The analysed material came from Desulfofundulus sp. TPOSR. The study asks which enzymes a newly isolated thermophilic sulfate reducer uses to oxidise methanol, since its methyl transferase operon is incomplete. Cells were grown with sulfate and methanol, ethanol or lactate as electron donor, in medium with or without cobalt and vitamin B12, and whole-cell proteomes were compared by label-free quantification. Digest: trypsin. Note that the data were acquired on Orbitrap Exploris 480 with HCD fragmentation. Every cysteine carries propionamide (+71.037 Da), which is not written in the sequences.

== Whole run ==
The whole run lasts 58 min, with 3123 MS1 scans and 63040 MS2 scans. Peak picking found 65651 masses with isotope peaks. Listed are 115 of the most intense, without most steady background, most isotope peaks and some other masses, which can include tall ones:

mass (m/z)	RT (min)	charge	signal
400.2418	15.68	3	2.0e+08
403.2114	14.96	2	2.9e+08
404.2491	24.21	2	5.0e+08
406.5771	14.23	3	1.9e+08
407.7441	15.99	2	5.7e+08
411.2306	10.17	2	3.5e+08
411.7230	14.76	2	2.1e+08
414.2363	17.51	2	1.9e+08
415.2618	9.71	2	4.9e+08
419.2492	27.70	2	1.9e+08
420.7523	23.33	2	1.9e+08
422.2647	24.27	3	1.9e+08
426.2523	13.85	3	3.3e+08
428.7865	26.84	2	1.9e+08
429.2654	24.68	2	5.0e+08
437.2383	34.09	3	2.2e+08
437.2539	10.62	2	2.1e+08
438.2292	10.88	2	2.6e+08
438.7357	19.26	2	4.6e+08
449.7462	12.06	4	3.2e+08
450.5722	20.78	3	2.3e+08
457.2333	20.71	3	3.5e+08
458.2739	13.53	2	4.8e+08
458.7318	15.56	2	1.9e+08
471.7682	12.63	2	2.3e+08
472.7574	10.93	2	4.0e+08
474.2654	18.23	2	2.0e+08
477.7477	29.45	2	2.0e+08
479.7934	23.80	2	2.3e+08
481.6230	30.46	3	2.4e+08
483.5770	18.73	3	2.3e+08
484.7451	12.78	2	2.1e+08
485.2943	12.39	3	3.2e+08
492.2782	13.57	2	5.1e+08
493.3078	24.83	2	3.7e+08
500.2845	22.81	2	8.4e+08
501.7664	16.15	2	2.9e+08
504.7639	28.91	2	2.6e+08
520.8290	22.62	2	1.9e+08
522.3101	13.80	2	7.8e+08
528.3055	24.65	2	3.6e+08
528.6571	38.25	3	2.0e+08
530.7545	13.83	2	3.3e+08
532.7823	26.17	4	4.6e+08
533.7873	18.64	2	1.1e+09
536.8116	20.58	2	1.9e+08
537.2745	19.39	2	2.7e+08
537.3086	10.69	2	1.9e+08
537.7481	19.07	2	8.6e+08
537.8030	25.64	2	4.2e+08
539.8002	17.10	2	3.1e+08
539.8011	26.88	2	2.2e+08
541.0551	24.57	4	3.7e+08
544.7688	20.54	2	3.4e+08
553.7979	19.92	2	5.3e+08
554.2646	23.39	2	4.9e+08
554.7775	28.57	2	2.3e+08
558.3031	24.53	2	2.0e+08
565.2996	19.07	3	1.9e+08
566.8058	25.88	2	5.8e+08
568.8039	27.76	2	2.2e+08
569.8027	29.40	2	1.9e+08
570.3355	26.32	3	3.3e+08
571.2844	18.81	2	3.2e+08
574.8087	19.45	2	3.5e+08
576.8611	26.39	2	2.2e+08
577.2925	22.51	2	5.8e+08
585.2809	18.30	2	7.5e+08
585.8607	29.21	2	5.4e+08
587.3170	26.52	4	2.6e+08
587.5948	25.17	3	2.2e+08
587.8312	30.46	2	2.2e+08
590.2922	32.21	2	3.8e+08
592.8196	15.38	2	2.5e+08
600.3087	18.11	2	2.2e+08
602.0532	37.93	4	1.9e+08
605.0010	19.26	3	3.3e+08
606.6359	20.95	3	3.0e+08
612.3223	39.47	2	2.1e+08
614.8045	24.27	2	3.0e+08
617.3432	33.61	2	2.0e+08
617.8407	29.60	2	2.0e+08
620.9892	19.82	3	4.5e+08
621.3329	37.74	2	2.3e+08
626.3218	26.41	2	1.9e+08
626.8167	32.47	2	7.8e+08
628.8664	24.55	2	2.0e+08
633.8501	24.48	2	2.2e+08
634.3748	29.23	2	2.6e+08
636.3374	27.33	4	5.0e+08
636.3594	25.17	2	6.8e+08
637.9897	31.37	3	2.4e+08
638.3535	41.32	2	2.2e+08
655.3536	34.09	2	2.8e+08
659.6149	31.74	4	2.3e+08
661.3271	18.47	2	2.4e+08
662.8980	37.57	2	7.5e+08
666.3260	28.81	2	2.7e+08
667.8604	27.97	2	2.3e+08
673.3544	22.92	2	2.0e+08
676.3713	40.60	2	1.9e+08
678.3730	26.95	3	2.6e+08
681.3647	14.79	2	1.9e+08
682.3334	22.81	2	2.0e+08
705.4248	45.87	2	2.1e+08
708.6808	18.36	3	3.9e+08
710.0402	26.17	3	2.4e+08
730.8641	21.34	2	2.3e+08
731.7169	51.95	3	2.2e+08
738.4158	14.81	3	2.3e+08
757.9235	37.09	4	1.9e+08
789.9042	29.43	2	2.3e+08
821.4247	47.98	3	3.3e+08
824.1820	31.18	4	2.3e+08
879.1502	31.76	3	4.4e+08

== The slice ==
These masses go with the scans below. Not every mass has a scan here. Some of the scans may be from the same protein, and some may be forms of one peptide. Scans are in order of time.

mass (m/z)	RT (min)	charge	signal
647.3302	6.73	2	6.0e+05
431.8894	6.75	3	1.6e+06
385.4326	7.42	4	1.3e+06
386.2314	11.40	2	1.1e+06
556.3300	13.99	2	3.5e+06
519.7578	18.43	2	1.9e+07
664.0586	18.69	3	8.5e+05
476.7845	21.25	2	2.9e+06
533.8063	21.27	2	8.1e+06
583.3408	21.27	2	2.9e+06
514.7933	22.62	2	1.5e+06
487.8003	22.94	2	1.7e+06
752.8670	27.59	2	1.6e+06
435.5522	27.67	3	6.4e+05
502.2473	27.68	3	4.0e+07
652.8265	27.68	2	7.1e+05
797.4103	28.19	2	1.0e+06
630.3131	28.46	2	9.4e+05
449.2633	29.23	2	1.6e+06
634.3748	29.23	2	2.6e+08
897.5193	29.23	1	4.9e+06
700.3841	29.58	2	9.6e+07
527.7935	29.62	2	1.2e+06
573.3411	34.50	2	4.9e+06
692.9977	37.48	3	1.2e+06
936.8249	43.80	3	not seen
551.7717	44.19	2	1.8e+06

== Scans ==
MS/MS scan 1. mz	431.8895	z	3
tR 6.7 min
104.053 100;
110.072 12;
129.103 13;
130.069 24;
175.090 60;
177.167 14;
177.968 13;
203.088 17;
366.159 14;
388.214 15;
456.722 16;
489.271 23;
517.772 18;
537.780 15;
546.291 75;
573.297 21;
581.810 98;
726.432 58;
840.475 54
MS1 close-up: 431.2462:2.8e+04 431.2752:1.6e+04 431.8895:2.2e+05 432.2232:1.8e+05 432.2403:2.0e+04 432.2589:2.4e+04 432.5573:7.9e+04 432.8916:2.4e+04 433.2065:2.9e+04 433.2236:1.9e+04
Fragment matches: 726.432 -> y6+, 840.475 -> y7+, 489.271 -> y8++, 546.291 -> y10++, 581.810 -> y11++, 203.088 -> b2+, 129.103 -> y1-H2O+, 537.780 -> y10-NH3++, 573.297 -> y11-NH3++, 175.090 -> a2+, 104.053 -> imm. M, 110.072 -> imm. H
Call: MAGGHNPRPTQK [confident]
Source protein: 4Fe-4S dicluster domain-containing protein (SAMN02745219_00916, A0A1M6DHD7, Desulfofundulus thermosubterraneus)

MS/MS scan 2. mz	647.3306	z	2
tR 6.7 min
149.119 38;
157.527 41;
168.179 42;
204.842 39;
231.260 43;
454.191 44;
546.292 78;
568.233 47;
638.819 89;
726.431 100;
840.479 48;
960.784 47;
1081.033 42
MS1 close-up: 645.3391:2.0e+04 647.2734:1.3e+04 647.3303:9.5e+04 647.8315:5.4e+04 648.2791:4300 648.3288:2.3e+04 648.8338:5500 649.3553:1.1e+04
The same neutral mass as scan 1, at another charge and at about the same time. The peaks in common include scan 1's y6+, y7+ and y10++.
Fragment matches: 726.431 -> y6+, 840.479 -> y7+, 546.292 -> y10++, 454.191 -> b5+, 568.233 -> b6+, 638.819 -> parent-NH3++
Call: MAGGHNPRPTQK [fairly confident]
Source protein: 4Fe-4S dicluster domain-containing protein (SAMN02745219_00916, A0A1M6DHD7, Desulfofundulus thermosubterraneus)

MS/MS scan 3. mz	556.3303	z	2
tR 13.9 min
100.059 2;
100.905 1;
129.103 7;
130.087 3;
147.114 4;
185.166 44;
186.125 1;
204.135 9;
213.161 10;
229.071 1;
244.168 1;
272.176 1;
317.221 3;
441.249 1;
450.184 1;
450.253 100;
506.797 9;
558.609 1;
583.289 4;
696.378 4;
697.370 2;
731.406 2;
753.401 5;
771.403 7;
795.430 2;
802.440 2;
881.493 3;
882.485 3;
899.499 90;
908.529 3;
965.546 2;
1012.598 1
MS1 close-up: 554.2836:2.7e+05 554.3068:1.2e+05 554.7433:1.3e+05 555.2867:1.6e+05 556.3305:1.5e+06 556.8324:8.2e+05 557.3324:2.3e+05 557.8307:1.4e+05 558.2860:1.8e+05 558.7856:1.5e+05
Fragment matches: 147.114 -> y1+, 204.135 -> y2+, 317.221 -> y3+, 731.406 -> y6+, 802.440 -> y7+, 899.499 -> y8+, 450.253 -> y8++, 1012.598 -> y9+, 506.797 -> y9++, 213.161 -> b2+, 795.430 -> b7+, 908.529 -> b8+, 965.546 -> b9+, 129.103 -> y1-H2O+, 130.087 -> y1-NH3+, 186.125 -> y2-H2O+, 881.493 -> y8-H2O+, 882.485 -> y8-NH3+, 441.249 -> y8-H2O++, 185.166 -> a2+, 583.289 -> int PAREE
Call: VIPAREELGK [confident]
Source protein: 4Fe-4S dicluster domain-containing protein (SAMN02745219_00916, A0A1M6DHD7, Desulfofundulus thermosubterraneus)

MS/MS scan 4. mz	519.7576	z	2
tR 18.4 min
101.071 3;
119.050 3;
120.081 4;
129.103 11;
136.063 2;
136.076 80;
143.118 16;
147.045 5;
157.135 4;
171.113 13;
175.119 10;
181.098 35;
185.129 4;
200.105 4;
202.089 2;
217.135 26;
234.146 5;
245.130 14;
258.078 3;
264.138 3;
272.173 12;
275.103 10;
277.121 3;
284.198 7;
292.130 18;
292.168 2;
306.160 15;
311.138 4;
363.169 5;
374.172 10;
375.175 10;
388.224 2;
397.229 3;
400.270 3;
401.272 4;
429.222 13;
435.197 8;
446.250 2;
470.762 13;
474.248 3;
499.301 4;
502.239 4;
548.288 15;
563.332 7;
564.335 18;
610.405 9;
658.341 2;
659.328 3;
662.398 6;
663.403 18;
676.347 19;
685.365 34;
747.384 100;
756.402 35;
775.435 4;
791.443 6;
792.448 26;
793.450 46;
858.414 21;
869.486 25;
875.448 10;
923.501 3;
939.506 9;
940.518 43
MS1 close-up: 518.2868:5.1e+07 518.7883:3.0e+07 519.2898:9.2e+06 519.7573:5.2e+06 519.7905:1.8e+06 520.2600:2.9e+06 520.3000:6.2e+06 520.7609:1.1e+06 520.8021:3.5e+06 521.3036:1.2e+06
Fragment matches: 175.119 -> y1+, 306.160 -> y2+, 548.288 -> y4+, 676.347 -> y5+, 747.384 -> y6+, 875.448 -> y7+, 292.130 -> b2+, 363.169 -> b3+, 658.341 -> y5-H2O+, 858.414 -> y7-NH3+, 429.222 -> y7-H2O++, 275.103 -> b2-NH3+, 264.138 -> a2+, 101.071 -> imm. Q, 136.076 -> imm. Y
Call: YQAQIEMR [confident]
Source protein: ATP synthase subunit alpha (atpA, A0A1M6HP06, Desulfofundulus thermosubterraneus)
Another precursor seems to contribute: PFEVYKPR, 2+, precursor 518.29. Ions: 245.130 -> b2+, 272.173 -> y2+, 374.172 -> b3+, 400.270 -> y3+, 563.332 -> y4+, 662.398 -> y5+, 791.443 -> y6+

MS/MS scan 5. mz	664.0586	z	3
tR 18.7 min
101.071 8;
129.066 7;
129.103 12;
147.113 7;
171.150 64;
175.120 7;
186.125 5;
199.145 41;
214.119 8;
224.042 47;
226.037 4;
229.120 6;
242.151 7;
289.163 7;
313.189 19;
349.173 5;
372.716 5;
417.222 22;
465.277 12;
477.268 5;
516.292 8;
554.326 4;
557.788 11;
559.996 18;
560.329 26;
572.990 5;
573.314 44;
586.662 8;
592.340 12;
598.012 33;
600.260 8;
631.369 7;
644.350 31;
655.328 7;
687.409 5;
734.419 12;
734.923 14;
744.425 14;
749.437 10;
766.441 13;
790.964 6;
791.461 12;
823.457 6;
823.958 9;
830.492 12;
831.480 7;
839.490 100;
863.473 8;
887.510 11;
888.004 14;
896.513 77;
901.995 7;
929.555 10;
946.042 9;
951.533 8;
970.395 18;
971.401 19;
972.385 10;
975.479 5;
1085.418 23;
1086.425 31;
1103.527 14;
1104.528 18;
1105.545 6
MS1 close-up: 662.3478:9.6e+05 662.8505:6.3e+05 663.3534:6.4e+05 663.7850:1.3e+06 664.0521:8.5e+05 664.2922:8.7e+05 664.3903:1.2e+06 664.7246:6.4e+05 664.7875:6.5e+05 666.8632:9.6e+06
Fragment matches: 147.113 -> y1+, 349.173 -> y3+, 477.268 -> y4+, 687.409 -> y6+, 744.425 -> y7+, 372.716 -> y7++, 929.555 -> y9+, 465.277 -> y9++, 734.419 -> y14++, 790.964 -> y15++, 839.490 -> y16++, 559.996 -> y16+++, 896.513 -> y17++, 598.012 -> y17+++, 946.042 -> y18++, 199.145 -> b2+, 313.189 -> b3+, 129.103 -> y1-H2O+, 830.492 -> y16-H2O++, 887.510 -> y17-H2O++, 888.004 -> y17-NH3++, 171.150 -> a2+, 186.125 -> int GK, 214.119 -> int VN, 229.120 -> int LD, 560.329 -> y16+++ M+1, 734.923 -> y14++ M+1
Call: VVNPLGRPLDGKGPIKSDK [confident]
Source protein: ATP synthase subunit alpha (atpA, A0A1M6HP06, Desulfofundulus thermosubterraneus)

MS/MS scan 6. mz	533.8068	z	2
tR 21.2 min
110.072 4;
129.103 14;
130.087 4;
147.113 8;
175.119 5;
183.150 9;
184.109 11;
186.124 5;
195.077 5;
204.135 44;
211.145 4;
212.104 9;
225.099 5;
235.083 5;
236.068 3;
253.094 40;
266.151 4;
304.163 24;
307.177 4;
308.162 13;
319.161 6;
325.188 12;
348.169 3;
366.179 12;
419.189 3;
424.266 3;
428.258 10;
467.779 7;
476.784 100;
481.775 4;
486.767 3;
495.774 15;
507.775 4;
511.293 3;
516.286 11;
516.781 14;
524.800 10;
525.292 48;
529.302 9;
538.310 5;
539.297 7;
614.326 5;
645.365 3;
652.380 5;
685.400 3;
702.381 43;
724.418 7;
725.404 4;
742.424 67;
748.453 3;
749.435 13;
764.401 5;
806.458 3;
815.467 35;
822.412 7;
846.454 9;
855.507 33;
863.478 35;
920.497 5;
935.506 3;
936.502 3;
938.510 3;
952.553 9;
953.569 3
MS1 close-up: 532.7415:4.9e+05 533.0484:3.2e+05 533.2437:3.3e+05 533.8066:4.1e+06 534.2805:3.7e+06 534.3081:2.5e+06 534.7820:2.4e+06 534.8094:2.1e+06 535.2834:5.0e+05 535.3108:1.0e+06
Fragment matches: 147.113 -> y1+, 204.135 -> y2+, 319.161 -> y3+, 529.302 -> y5+, 685.400 -> y6+, 742.424 -> y7+, 855.507 -> y8+, 428.258 -> y8++, 952.553 -> y9+, 476.784 -> y9++, 212.104 -> b2+, 325.188 -> b3+, 538.310 -> b5+, 748.453 -> b7+, 863.478 -> b8+, 920.497 -> b9+, 129.103 -> y1-H2O+, 130.087 -> y1-NH3+, 186.124 -> y2-H2O+, 511.293 -> y5-H2O+, 724.418 -> y7-H2O+, 725.404 -> y7-NH3+, 467.779 -> y9-H2O++, 195.077 -> b2-NH3+, 307.177 -> b3-H2O+, 308.162 -> b3-NH3+, 846.454 -> b8-NH3+, 184.109 -> a2+, 524.800 -> parent-H2O++, 525.292 -> parent-NH3++, 183.150 -> int PL-CO, 211.145 -> int PL, 424.266 -> int PLGR
Call: NPLGRPLDGK [confident]
Source protein: ATP synthase subunit alpha (atpA, A0A1M6HP06, Desulfofundulus thermosubterraneus)

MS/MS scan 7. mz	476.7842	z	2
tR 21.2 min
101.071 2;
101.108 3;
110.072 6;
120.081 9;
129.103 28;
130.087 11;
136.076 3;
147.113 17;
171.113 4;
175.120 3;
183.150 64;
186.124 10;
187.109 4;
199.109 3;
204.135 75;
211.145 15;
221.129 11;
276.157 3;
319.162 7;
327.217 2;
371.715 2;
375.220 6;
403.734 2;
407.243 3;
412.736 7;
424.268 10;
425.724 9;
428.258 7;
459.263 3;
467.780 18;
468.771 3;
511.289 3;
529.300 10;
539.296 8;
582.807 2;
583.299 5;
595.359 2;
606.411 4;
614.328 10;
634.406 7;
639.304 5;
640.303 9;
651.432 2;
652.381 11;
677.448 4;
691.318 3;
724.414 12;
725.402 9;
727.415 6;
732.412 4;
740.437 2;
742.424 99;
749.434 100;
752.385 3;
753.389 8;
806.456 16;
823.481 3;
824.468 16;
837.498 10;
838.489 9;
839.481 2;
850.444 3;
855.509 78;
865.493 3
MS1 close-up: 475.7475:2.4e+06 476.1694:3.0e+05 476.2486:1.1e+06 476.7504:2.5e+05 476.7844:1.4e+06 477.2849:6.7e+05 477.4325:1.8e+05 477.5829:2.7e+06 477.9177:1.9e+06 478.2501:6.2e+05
Compared with scan 6, the neutral mass is about 114.05 Da lighter. The two peak together, so the shorter may have broken off the longer in the ion source. Shared peaks include that scan's y1+, y2+, y3+, y5+, y7+, y8+ and y8++. Moved by the same mass: scan 6's b3+ to 211.145 (b2+ here), b5+ to 424.268 (b4+ here), b7+ to 634.406 (b6+ here), b8+ to 749.434 (b7+ here), b9+ to 806.456 (b8+ here).
Fragment matches: 147.113 -> y1+, 204.135 -> y2+, 319.162 -> y3+, 529.300 -> y5+, 742.424 -> y7+, 371.715 -> y7++, 855.509 -> y8+, 428.258 -> y8++, 211.145 -> b2+, 424.268 -> b4+, 634.406 -> b6+, 749.434 -> b7+, 375.220 -> b7++, 806.456 -> b8+, 403.734 -> b8++, 129.103 -> y1-H2O+, 130.087 -> y1-NH3+, 186.124 -> y2-H2O+, 187.109 -> y2-NH3+, 511.289 -> y5-H2O+, 724.414 -> y7-H2O+, 725.402 -> y7-NH3+, 837.498 -> y8-H2O+, 838.489 -> y8-NH3+, 407.243 -> b4-NH3+, 732.412 -> b7-NH3+, 183.150 -> a2+, 606.411 -> a6+, 467.780 -> parent-H2O++, 171.113 -> int LG, 327.217 -> int LGR, 101.108 -> imm. K
Call: PLGRPLDGK [confident]
Source protein: ATP synthase subunit alpha (atpA, A0A1M6HP06, Desulfofundulus thermosubterraneus)

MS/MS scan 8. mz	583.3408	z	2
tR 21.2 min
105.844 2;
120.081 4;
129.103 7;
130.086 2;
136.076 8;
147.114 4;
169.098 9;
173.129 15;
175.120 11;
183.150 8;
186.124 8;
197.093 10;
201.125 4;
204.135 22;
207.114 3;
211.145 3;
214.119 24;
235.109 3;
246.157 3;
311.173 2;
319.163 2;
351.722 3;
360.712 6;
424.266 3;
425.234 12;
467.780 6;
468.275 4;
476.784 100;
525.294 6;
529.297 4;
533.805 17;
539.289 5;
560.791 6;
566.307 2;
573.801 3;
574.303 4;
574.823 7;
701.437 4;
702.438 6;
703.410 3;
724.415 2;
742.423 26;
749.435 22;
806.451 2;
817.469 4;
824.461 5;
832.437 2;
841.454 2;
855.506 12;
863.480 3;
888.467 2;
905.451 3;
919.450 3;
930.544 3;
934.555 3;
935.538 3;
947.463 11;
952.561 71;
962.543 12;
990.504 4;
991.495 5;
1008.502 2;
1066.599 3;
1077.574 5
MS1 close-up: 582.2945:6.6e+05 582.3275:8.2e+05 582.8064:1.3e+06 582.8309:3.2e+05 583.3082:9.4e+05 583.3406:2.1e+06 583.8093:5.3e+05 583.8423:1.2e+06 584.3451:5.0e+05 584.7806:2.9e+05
Compared with scan 6, this peptide measures about 99.07 Da heavier. The two peak together, so the shorter may have broken off the longer in the ion source. Shared peaks include scan 6's y1+, y2+, y3+, y5+, y7+, y8+, y9+ and y9++. Moved by the same mass: scan 6's b2+ to 311.173 (b3+ here), b8+ to 962.543 (b9+ here).
Fragment matches: 147.114 -> y1+, 204.135 -> y2+, 319.163 -> y3+, 529.297 -> y5+, 742.423 -> y7+, 855.506 -> y8+, 952.561 -> y9+, 476.784 -> y9++, 1066.599 -> y10+, 533.805 -> y10++, 214.119 -> b2+, 311.173 -> b3+, 424.266 -> b8++, 962.543 -> b9+, 129.103 -> y1-H2O+, 130.086 -> y1-NH3+, 724.415 -> y7-H2O+, 934.555 -> y9-H2O+, 935.538 -> y9-NH3+, 467.780 -> y9-H2O++, 468.275 -> y9-NH3++, 525.294 -> y10-NH3++, 197.093 -> b2-NH3+, 186.124 -> a2+, 574.823 -> parent-NH3++, 183.150 -> int PL-CO, 211.145 -> int PL
Call: VNPLGRPLDGK [confident]
Source protein: ATP synthase subunit alpha (atpA, A0A1M6HP06, Desulfofundulus thermosubterraneus)

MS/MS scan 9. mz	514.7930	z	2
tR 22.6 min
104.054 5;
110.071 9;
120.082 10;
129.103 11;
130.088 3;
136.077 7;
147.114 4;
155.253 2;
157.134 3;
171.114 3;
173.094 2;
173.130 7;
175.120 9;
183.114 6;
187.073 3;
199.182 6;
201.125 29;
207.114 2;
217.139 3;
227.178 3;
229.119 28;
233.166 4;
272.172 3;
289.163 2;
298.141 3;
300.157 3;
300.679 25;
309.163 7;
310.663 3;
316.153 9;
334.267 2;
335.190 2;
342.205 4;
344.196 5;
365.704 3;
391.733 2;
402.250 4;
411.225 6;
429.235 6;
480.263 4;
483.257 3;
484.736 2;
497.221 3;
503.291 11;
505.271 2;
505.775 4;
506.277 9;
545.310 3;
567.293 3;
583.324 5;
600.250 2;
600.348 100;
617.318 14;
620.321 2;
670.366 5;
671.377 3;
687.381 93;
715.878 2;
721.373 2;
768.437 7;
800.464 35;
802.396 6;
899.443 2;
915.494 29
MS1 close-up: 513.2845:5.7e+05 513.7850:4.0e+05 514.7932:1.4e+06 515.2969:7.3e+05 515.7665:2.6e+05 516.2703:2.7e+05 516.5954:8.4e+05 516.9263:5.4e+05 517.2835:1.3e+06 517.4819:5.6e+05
Fragment matches: 175.120 -> y1+, 289.163 -> y2+, 402.250 -> y3+, 503.291 -> y4+, 600.348 -> y5+, 300.679 -> y5++, 687.381 -> y6+, 344.196 -> y6++, 800.464 -> y7+, 915.494 -> y8+, 229.119 -> b2+, 342.205 -> b3+, 429.235 -> b4+, 583.324 -> y5-NH3+, 335.190 -> y6-H2O++, 391.733 -> y7-H2O++, 411.225 -> b4-H2O+, 201.125 -> a2+, 506.277 -> parent-NH3++, 298.141 -> int DIS-H2O, 316.153 -> int DIS
Call: LDISPTINR [confident]
Source protein: Acetyltransferase (SAMN02745219_00380, A0A1M6BBU5, Desulfofundulus thermosubterraneus)

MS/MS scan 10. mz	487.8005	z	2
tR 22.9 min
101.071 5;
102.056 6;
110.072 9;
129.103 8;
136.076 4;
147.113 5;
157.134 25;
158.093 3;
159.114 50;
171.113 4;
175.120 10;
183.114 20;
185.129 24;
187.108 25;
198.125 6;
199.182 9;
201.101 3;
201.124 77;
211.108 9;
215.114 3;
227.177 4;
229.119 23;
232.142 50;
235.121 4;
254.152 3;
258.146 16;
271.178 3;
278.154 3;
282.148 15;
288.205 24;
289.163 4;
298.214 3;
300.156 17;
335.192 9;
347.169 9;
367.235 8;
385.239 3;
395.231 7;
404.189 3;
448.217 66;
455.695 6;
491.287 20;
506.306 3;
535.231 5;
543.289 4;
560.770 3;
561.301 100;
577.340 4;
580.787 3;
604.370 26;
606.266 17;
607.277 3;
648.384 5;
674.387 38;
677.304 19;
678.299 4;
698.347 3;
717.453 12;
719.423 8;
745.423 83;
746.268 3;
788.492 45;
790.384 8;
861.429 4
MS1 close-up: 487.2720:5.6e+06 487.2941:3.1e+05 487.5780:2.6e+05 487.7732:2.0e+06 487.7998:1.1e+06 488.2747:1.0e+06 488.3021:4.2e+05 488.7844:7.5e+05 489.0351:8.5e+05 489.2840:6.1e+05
Fragment matches: 147.113 -> y1+, 335.192 -> y3+, 491.287 -> y5+, 604.370 -> y6+, 717.453 -> y7+, 788.492 -> y8+, 187.108 -> b2+, 258.146 -> b3+, 129.103 -> y1-H2O+, 159.114 -> a2+, 298.214 -> int ALI
Call: SVALIGVSTK [confident]
Source protein: Acetyltransferase (SAMN02745219_00380, A0A1M6BBU5, Desulfofundulus thermosubterraneus)

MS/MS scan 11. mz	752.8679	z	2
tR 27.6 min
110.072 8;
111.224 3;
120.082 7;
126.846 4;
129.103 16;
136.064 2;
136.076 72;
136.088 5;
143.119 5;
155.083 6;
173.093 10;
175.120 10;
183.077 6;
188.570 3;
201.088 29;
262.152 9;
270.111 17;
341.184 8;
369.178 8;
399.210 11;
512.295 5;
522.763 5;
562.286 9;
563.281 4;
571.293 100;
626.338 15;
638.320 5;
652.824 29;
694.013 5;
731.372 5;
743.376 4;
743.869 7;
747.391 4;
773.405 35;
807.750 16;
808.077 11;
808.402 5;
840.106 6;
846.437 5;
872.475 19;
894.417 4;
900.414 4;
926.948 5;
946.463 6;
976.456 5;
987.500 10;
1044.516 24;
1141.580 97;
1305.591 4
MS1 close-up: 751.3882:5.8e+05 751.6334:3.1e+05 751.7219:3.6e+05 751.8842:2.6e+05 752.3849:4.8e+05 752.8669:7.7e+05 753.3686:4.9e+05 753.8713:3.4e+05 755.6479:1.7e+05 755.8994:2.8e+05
Fragment matches: 175.120 -> y1+, 262.152 -> y2+, 399.210 -> y3+, 512.295 -> y4+, 626.338 -> y5+, 773.405 -> y6+, 872.475 -> y7+, 987.500 -> y8+, 1044.516 -> y9+, 522.763 -> y9++, 1141.580 -> y10+, 571.293 -> y10++, 652.824 -> y11++, 201.088 -> b2+, 562.286 -> y10-H2O++, 183.077 -> b2-H2O+, 173.093 -> a2+, 743.869 -> parent-H2O++, 155.083 -> int PG, 270.111 -> int PGD, 369.178 -> int PGDV, 110.072 -> imm. H, 120.082 -> imm. F, 136.076 -> imm. Y
Call: EAYPGDVFNLHSR [confident]
Source protein: ATP synthase subunit alpha (atpA, A0A1M6HP06, Desulfofundulus thermosubterraneus)

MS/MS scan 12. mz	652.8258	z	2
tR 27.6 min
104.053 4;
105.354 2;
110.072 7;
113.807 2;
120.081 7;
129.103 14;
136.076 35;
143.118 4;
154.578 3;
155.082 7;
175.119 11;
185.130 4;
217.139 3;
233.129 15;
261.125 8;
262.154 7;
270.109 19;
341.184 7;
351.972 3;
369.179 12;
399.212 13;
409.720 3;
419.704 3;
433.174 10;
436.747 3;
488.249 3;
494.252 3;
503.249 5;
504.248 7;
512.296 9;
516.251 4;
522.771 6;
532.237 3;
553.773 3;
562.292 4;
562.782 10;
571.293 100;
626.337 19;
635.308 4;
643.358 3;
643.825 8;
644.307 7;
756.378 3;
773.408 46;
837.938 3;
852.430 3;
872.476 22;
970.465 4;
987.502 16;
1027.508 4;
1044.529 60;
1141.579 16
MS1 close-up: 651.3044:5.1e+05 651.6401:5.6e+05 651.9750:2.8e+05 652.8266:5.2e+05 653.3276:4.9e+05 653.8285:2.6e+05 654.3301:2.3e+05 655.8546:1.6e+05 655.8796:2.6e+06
Relative to scan 11, this peptide measures about 200.08 Da lighter. The peaks in common include that scan's y5+, y6+, y7+, y8+, y9+, y9++, y10+ and y10++.
Fragment matches: 175.119 -> y1+, 262.154 -> y2+, 399.212 -> y3+, 512.296 -> y4+, 626.337 -> y5+, 773.408 -> y6+, 872.476 -> y7+, 436.747 -> y7++, 987.502 -> y8+, 494.252 -> y8++, 1044.529 -> y9+, 522.771 -> y9++, 1141.579 -> y10+, 571.293 -> y10++, 261.125 -> b2+, 433.174 -> b4+, 532.237 -> b5+, 756.378 -> y6-NH3+, 970.465 -> y8-NH3+, 1027.508 -> y9-NH3+, 562.292 -> y10-H2O++, 562.782 -> y10-NH3++, 233.129 -> a2+, 504.248 -> a5+, 643.825 -> parent-H2O++, 644.307 -> parent-NH3++, 155.082 -> int PG, 270.109 -> int PGD, 369.179 -> int PGDV, 516.251 -> int PGDVF, 110.072 -> imm. H, 120.081 -> imm. F, 136.076 -> imm. Y
Call: YPGDVFNLHSR [confident]
Source protein: ATP synthase subunit alpha (atpA, A0A1M6HP06, Desulfofundulus thermosubterraneus)

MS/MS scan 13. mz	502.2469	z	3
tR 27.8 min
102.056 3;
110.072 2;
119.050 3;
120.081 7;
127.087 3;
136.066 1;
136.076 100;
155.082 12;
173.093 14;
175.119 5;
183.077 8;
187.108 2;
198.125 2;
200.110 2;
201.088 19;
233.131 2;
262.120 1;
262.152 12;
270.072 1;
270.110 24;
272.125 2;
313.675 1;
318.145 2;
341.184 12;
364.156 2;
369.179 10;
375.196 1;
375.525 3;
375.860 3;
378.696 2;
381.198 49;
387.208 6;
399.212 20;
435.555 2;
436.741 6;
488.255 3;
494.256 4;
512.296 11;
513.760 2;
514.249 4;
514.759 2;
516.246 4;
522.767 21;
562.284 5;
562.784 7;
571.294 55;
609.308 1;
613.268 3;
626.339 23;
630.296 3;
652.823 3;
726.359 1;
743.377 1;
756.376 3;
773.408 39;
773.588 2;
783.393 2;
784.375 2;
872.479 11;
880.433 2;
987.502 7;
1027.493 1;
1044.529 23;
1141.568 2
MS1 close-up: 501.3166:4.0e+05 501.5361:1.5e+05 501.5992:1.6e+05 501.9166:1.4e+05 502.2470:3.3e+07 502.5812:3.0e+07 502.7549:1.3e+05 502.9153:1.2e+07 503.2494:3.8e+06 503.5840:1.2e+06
Same neutral mass as scan 11, in a different charge state and at about the same time. Recurring here: that scan's y5+, y6+, y7+, y8+, y9+, y9++, y10++ and y11++.
Fragment matches: 175.119 -> y1+, 262.152 -> y2+, 399.212 -> y3+, 200.110 -> y3++, 512.296 -> y4+, 626.339 -> y5+, 313.675 -> y5++, 773.408 -> y6+, 387.208 -> y6++, 872.479 -> y7+, 436.741 -> y7++, 987.502 -> y8+, 494.256 -> y8++, 1044.529 -> y9+, 522.767 -> y9++, 571.294 -> y10++, 652.823 -> y11++, 435.555 -> y11+++, 201.088 -> b2+, 364.156 -> b3+, 381.198 -> y3-H2O+, 609.308 -> y5-NH3+, 756.376 -> y6-NH3+, 378.696 -> y6-NH3++, 1027.493 -> y9-NH3+, 513.760 -> y9-H2O++, 514.249 -> y9-NH3++, 562.284 -> y10-H2O++, 562.784 -> y10-NH3++, 183.077 -> b2-H2O+, 102.056 -> a1+, 173.093 -> a2+, 127.087 -> int PG-CO, 155.082 -> int PG, 262.120 -> int FN, 270.110 -> int PGD, 272.125 -> int GDV, 318.145 -> int YPG, 369.179 -> int PGDV, 516.246 -> int PGDVF, 630.296 -> int PGDVFN, 110.072 -> imm. H, 120.081 -> imm. F, 136.076 -> imm. Y
Call: EAYPGDVFNLHSR [confident]
Source protein: ATP synthase subunit alpha (atpA, A0A1M6HP06, Desulfofundulus thermosubterraneus)

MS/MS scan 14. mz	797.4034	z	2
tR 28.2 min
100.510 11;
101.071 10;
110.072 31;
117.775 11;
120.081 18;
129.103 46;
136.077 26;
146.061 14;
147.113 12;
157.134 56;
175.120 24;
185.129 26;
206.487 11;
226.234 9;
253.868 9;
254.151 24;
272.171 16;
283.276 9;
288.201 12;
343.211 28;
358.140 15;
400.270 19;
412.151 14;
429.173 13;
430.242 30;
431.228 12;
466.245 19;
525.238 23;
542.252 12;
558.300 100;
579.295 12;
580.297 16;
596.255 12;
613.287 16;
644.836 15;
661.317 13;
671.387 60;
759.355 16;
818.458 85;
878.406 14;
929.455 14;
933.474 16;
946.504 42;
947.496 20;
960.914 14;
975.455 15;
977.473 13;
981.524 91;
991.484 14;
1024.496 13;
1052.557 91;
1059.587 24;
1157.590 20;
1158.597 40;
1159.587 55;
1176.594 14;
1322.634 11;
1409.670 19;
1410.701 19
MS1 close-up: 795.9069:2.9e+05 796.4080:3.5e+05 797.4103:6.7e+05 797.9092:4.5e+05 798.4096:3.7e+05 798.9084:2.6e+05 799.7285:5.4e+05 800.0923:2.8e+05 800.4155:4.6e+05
Fragment matches: 175.120 -> y1+, 343.211 -> y3+, 430.242 -> y4+, 558.300 -> y6+, 671.387 -> y7+, 818.458 -> y8+, 981.524 -> y9+, 1052.557 -> y10+, 1409.670 -> y13+, 185.129 -> b2+, 542.252 -> b5+, 613.287 -> b6+, 525.238 -> b5-NH3+, 157.134 -> a2+, 358.140 -> int DNQ, 429.173 -> int DNQA, 101.071 -> imm. Q, 120.081 -> imm. F, 136.077 -> imm. Y
Call: AIDNQAYFIGASPAR [fairly confident]
Source protein: Carbon-nitrogen hydrolase family protein (GFC01_09750, A0A6N7IR76, Desulfofundulus thermobenzoicus)

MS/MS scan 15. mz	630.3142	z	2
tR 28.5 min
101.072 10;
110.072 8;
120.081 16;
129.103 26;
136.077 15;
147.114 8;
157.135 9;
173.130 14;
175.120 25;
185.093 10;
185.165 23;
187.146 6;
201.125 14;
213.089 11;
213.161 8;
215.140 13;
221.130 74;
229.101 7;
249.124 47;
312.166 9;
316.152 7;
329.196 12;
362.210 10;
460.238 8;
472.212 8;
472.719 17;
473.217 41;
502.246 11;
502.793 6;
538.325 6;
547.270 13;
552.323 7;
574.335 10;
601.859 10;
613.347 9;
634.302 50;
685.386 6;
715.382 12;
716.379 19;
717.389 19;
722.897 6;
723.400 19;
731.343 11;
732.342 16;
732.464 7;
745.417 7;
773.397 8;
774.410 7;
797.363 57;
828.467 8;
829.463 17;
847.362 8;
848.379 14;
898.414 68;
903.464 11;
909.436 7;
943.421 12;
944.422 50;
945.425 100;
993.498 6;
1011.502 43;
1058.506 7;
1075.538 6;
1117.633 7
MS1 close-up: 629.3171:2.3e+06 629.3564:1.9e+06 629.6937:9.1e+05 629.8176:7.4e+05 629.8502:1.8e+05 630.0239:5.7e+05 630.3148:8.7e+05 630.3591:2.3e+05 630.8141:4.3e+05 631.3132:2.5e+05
Fragment matches: 175.120 -> y1+, 329.196 -> y3+, 460.238 -> y4+, 547.270 -> y5+, 634.302 -> y6+, 797.363 -> y7+, 898.414 -> y8+, 1011.502 -> y9+, 249.124 -> b2+, 362.210 -> b3+, 312.166 -> y3-NH3+, 993.498 -> y9-H2O+, 221.130 -> a2+, 120.081 -> imm. F, 136.077 -> imm. Y
Call: TFLTYSSMPGR [confident]
Source protein: Acetyltransferase (SAMN02745219_00380, A0A1M6BBU5, Desulfofundulus thermosubterraneus)

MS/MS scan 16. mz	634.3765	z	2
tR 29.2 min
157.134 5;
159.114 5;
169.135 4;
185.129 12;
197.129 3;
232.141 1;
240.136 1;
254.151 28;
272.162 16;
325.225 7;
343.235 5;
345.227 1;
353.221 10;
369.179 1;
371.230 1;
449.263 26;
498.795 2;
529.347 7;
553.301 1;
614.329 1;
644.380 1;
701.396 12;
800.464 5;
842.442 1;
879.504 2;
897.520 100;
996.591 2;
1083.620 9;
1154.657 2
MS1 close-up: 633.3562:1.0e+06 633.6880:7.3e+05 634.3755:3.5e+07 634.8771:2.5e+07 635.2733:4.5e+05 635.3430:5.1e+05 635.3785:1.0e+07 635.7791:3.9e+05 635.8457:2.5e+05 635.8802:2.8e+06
Fragment matches: 232.141 -> y2+, 345.227 -> y3+, 529.347 -> y5+, 644.380 -> y6+, 701.396 -> y7+, 800.464 -> y8+, 897.520 -> y9+, 449.263 -> y9++, 996.591 -> y10+, 498.795 -> y10++, 1083.620 -> y11+, 1154.657 -> y12+, 185.129 -> b2+, 272.162 -> b3+, 371.230 -> b4+, 879.504 -> y9-H2O+, 254.151 -> b3-H2O+, 353.221 -> b4-H2O+, 157.134 -> a2+, 343.235 -> a4+, 169.135 -> int VP-CO, 197.129 -> int VP, 369.179 -> int PVGD, 553.301 -> int PVGDAL
Call: IASVPVGDALIGR [confident]
Source protein: ATP synthase subunit alpha (atpA, A0A1M6HP06, Desulfofundulus thermosubterraneus)

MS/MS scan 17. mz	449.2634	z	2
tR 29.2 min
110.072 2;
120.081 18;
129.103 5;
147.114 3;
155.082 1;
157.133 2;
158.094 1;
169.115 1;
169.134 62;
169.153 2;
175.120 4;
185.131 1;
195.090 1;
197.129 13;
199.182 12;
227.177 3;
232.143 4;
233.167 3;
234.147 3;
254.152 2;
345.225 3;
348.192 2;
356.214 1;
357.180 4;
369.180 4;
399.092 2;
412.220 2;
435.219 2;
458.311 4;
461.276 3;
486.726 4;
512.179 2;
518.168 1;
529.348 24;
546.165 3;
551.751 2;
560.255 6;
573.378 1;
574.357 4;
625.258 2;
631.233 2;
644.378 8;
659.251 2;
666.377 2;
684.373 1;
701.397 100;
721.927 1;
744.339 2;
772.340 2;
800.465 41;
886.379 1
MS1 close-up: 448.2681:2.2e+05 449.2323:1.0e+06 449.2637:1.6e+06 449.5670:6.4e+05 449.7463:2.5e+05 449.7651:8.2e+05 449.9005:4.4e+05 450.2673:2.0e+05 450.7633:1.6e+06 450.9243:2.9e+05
Relative to scan 16, this peptide measures about 370.23 Da lighter. The two peak together, so the shorter may have broken off the longer in the ion source. Shared peaks include scan 16's y2+, y3+, y5+, y6+, y7+ and y8+.
Fragment matches: 175.120 -> y1+, 232.143 -> y2+, 345.225 -> y3+, 458.311 -> y4+, 529.348 -> y5+, 644.378 -> y6+, 701.397 -> y7+, 800.465 -> y8+, 197.129 -> b2+, 254.152 -> b3+, 369.180 -> b4+, 666.377 -> b7+, 158.094 -> y1-NH3+, 684.373 -> y7-NH3+, 169.134 -> a2+, 157.133 -> int AL-CO, 185.131 -> int AL, 199.182 -> int LI-CO, 227.177 -> int LI, 357.180 -> int GDAL
Call: PVGDALIGR [confident]
Source protein: ATP synthase subunit alpha (atpA, A0A1M6HP06, Desulfofundulus thermosubterraneus)

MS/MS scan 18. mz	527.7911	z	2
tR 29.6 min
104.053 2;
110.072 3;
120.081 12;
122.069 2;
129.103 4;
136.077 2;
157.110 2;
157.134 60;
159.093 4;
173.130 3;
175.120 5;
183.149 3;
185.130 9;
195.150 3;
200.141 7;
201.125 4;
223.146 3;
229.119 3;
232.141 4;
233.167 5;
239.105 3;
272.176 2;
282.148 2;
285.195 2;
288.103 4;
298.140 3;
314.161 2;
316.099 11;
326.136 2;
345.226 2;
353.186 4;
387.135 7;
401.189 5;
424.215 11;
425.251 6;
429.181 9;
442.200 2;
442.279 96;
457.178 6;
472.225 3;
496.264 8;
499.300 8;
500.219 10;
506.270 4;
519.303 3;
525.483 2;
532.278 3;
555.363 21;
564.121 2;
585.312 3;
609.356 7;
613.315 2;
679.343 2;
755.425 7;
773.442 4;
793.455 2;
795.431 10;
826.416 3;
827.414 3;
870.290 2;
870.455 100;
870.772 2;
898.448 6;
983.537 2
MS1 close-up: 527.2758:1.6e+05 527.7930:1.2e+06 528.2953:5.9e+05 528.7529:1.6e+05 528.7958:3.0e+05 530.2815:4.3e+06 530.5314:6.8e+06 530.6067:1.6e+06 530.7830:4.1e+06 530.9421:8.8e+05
Fragment matches: 175.120 -> y1+, 232.141 -> y2+, 345.226 -> y3+, 442.279 -> y4+, 555.363 -> y5+, 773.442 -> y7+, 870.455 -> y8+, 983.537 -> y9+, 185.130 -> b2+, 282.148 -> b3+, 500.219 -> b5+, 157.110 -> y1-H2O+, 425.251 -> y4-NH3+, 755.425 -> y7-H2O+, 157.134 -> a2+, 472.225 -> a5+, 298.140 -> int ID[Dehydrated]S, 316.099 -> int D[Dehydrated]SM, 429.181 -> int ID[Dehydrated]SM, 104.053 -> imm. M
Call: AID[Dehydrated]SMIPIGR [leaning]; or AIDS[Dehydrated]MIPIGR [doubtful]
Source protein: ATP synthase subunit alpha (atpA, A0A1M6HP06, Desulfofundulus thermosubterraneus)

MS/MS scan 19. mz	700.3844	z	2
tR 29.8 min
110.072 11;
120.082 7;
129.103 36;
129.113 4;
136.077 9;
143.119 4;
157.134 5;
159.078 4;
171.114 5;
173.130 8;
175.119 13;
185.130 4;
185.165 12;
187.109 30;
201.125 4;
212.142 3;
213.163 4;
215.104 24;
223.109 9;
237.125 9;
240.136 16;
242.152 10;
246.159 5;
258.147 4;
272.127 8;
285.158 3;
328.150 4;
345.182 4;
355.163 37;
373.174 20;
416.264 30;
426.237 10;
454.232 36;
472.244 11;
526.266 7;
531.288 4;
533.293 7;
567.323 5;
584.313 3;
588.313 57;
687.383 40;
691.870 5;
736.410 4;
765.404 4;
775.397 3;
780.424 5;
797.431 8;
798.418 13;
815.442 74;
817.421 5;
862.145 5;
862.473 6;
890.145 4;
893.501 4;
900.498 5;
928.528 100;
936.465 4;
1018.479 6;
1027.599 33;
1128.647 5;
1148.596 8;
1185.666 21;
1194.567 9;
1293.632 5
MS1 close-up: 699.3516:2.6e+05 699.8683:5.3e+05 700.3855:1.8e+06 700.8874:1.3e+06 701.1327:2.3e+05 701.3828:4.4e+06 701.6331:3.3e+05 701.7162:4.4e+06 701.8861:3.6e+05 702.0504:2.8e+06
Fragment matches: 175.119 -> y1+, 246.159 -> y2+, 416.264 -> y4+, 531.288 -> y5+, 588.313 -> y6+, 687.383 -> y7+, 815.442 -> y8+, 928.528 -> y9+, 1027.599 -> y10+, 1128.647 -> y11+, 1185.666 -> y12+, 215.104 -> b2+, 272.127 -> b3+, 373.174 -> b4+, 472.244 -> b5+, 797.431 -> y8-H2O+, 798.418 -> y8-NH3+, 355.163 -> b4-H2O+, 454.232 -> b5-H2O+, 567.323 -> b6-H2O+, 187.109 -> a2+, 345.182 -> a4+, 691.870 -> parent-NH3++, 143.119 -> int GI-CO, 157.134 -> int IA-CO, 159.078 -> int GT, 171.114 -> int GI, 173.130 -> int TV-CO, 185.130 -> int IA, 185.165 -> int VI-CO, 201.125 -> int TV, 213.163 -> int VI, 240.136 -> int VGT-H2O, 242.152 -> int IQ, 258.147 -> int VGT, 285.158 -> int QVG, 129.113 -> imm. R
Call: DVGTVIQVGDGIAR [confident]
Source protein: ATP synthase subunit alpha (atpA, A0A1M6HP06, Desulfofundulus thermosubterraneus)

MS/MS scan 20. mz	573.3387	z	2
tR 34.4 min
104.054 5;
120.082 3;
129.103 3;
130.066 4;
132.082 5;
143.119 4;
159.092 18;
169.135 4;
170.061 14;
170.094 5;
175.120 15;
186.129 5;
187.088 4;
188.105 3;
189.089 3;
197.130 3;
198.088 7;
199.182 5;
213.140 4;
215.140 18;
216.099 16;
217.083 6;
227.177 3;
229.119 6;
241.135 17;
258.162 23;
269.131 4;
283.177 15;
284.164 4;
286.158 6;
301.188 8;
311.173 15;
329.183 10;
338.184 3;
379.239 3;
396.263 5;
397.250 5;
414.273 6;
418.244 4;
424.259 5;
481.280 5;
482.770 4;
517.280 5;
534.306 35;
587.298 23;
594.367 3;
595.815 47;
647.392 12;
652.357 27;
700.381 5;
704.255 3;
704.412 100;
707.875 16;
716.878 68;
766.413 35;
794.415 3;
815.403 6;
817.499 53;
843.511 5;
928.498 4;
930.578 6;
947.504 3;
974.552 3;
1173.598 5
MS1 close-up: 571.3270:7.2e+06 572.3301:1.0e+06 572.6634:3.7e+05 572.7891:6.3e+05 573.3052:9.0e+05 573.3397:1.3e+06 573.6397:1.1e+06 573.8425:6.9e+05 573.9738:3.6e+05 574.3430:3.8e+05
Fragment matches: 175.120 -> y1+, 338.184 -> y2+, 534.306 -> y4+, 647.392 -> y5+, 704.412 -> y6+, 817.499 -> y7+, 930.578 -> y8+, 216.099 -> b3+, 329.183 -> b4+, 517.280 -> y4-NH3+, 198.088 -> b3-H2O+, 311.173 -> b4-H2O+, 424.259 -> b5-H2O+, 481.280 -> b6-H2O+, 594.367 -> b7-H2O+, 188.105 -> a3+, 301.188 -> a4+
Call: GGTLLGLPVYR [confident]
Source protein: Acetyltransferase (SAMN02745219_00380, A0A1M6BBU5, Desulfofundulus thermosubterraneus)
Another precursor seems to contribute: TDIDLPWER, 2+, precursor 572.79. Ions: 217.083 -> b2+, 587.298 -> y4+, 700.381 -> y5+, 815.403 -> y6+, 928.498 -> y7+

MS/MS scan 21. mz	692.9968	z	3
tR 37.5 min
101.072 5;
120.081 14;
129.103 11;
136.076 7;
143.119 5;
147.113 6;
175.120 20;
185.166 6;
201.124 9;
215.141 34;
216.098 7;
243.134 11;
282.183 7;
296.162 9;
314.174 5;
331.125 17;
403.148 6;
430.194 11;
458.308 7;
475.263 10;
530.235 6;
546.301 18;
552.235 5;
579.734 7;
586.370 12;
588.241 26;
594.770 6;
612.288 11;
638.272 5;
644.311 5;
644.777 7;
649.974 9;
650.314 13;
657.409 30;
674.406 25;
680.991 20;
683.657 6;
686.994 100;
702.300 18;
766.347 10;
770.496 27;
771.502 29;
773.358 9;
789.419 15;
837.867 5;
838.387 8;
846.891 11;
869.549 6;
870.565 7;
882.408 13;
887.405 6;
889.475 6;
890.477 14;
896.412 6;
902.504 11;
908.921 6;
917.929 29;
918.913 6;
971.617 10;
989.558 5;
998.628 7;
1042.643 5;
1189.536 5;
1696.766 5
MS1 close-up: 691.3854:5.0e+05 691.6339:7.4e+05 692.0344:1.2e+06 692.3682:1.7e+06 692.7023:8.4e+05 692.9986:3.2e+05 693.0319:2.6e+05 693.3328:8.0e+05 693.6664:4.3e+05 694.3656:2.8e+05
Fragment matches: 175.120 -> y1+, 475.263 -> y4+, 546.301 -> y5+, 674.406 -> y6+, 789.419 -> y7+, 902.504 -> y8+, 773.358 -> y14++, 846.891 -> y15++, 882.408 -> y16++, 917.929 -> y17++, 612.288 -> y17+++, 243.134 -> b2+, 314.174 -> b3+, 766.347 -> b14++, 838.387 -> y15-NH3++, 908.921 -> y17-H2O++, 296.162 -> b3-H2O+, 215.141 -> a2+, 686.994 -> parent-H2O+++, 101.072 -> imm. Q, 120.081 -> imm. F
Call: ELAAFAQFGSDLDKATQAR plus a calcium ion in place of two protons (+37.947 Da), site not determined [fairly confident]
Source protein: ATP synthase subunit alpha (atpA, A0A1M6HP06, Desulfofundulus thermosubterraneus)

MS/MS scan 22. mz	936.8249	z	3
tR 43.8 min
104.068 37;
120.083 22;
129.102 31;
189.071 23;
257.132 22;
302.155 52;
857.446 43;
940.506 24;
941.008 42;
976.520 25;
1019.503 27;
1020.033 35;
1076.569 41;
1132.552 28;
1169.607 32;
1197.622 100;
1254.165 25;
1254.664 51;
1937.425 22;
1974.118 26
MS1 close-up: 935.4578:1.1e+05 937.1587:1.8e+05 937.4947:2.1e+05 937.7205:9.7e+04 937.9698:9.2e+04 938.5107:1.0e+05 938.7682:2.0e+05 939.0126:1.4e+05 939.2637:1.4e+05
Fragment matches: 857.446 -> y8+, 1132.552 -> y10+, 940.506 -> y16++, 1019.503 -> y18++, 1197.622 -> y22++, 1254.165 -> y23++, 189.071 -> b2+, 302.155 -> b3+, 976.520 -> b18++, 1254.664 -> b13-H2O+, 120.083 -> imm. F, 941.008 -> y16++ M+1
Call: GMILGGELSAPVFFEKQFPSQAIGER [fairly confident]
Source protein: Carbon-nitrogen hydrolase (SAMN02745219_00130, A0A1M6AGE3, Desulfofundulus thermosubterraneus)

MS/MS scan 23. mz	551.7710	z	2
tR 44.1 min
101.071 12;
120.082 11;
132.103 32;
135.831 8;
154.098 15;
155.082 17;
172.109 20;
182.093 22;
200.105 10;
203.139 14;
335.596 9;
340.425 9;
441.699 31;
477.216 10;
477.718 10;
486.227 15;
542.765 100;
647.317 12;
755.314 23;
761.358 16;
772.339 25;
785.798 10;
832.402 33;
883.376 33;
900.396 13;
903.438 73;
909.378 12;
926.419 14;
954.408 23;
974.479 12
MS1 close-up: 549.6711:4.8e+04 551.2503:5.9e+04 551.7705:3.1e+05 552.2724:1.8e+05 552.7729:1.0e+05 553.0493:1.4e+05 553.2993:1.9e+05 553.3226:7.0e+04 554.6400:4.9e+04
Fragment matches: no assignments
Call: not identified

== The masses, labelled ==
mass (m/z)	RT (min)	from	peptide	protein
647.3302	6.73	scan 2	MAGGHNPRPTQK	4Fe-4S dicluster domain-containing protein (A0A1M6DHD7)
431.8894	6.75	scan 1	MAGGHNPRPTQK	4Fe-4S dicluster domain-containing protein (A0A1M6DHD7)
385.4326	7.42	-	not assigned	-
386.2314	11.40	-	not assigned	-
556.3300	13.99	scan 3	VIPAREELGK	4Fe-4S dicluster domain-containing protein (A0A1M6DHD7)
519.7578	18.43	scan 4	YQAQIEMR	atpA
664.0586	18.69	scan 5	VVNPLGRPLDGKGPIKSDK	atpA
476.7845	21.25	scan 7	PLGRPLDGK	atpA
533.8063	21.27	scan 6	NPLGRPLDGK	atpA
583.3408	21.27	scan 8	VNPLGRPLDGK	atpA
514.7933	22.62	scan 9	LDISPTINR	Acetyltransferase (A0A1M6BBU5)
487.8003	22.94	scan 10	SVALIGVSTK	Acetyltransferase (A0A1M6BBU5)
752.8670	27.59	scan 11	EAYPGDVFNLHSR	atpA
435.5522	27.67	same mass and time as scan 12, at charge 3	YPGDVFNLHSR	atpA
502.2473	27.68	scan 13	EAYPGDVFNLHSR	atpA
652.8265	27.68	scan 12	YPGDVFNLHSR	atpA
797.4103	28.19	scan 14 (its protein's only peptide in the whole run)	AIDNQAYFIGASPAR	Carbon-nitrogen hydrolase family protein (A0A6N7IR76) (rests on one peptide)
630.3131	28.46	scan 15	TFLTYSSMPGR	Acetyltransferase (A0A1M6BBU5)
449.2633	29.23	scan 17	PVGDALIGR	atpA
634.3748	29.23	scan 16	IASVPVGDALIGR	atpA
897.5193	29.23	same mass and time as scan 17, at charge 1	PVGDALIGR	atpA
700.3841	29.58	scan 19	DVGTVIQVGDGIAR	atpA
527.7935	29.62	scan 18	AID[Dehydrated]SMIPIGR (site uncertain)	atpA
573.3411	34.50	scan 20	GGTLLGLPVYR	Acetyltransferase (A0A1M6BBU5)
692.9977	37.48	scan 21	ELAAFAQFGSDLDKATQAR with a calcium ion in place of two protons (+37.947 Da); the site is not settled	atpA
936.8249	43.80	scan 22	GMILGGELSAPVFFEKQFPSQAIGER	Carbon-nitrogen hydrolase (A0A1M6AGE3)
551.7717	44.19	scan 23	not assigned	-

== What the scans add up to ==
- Scans 1, 2 and 3: 2 peptides of 4Fe-4S dicluster domain-containing protein (SAMN02745219_00916, A0A1M6DHD7, Desulfofundulus thermosubterraneus). These scans cover residues 193-202 and 282-293 of its 346 residues.
- Scans 4, 5, 6, 7, 8, 11, 12, 13, 16, 17, 18, 19 and 21: 12 peptides of ATP synthase subunit alpha (atpA, A0A1M6HP06, Desulfofundulus thermosubterraneus). These scans cover residues 17-38, 98-129, 156-165, 288-300 and 395-413 of its 509 residues.
- Scans 9, 10, 15 and 20: 4 peptides of Acetyltransferase (SAMN02745219_00380, A0A1M6BBU5, Desulfofundulus thermosubterraneus). These scans cover residues 33-42, 70-80, 306-316 and 414-422 of its 722 residues.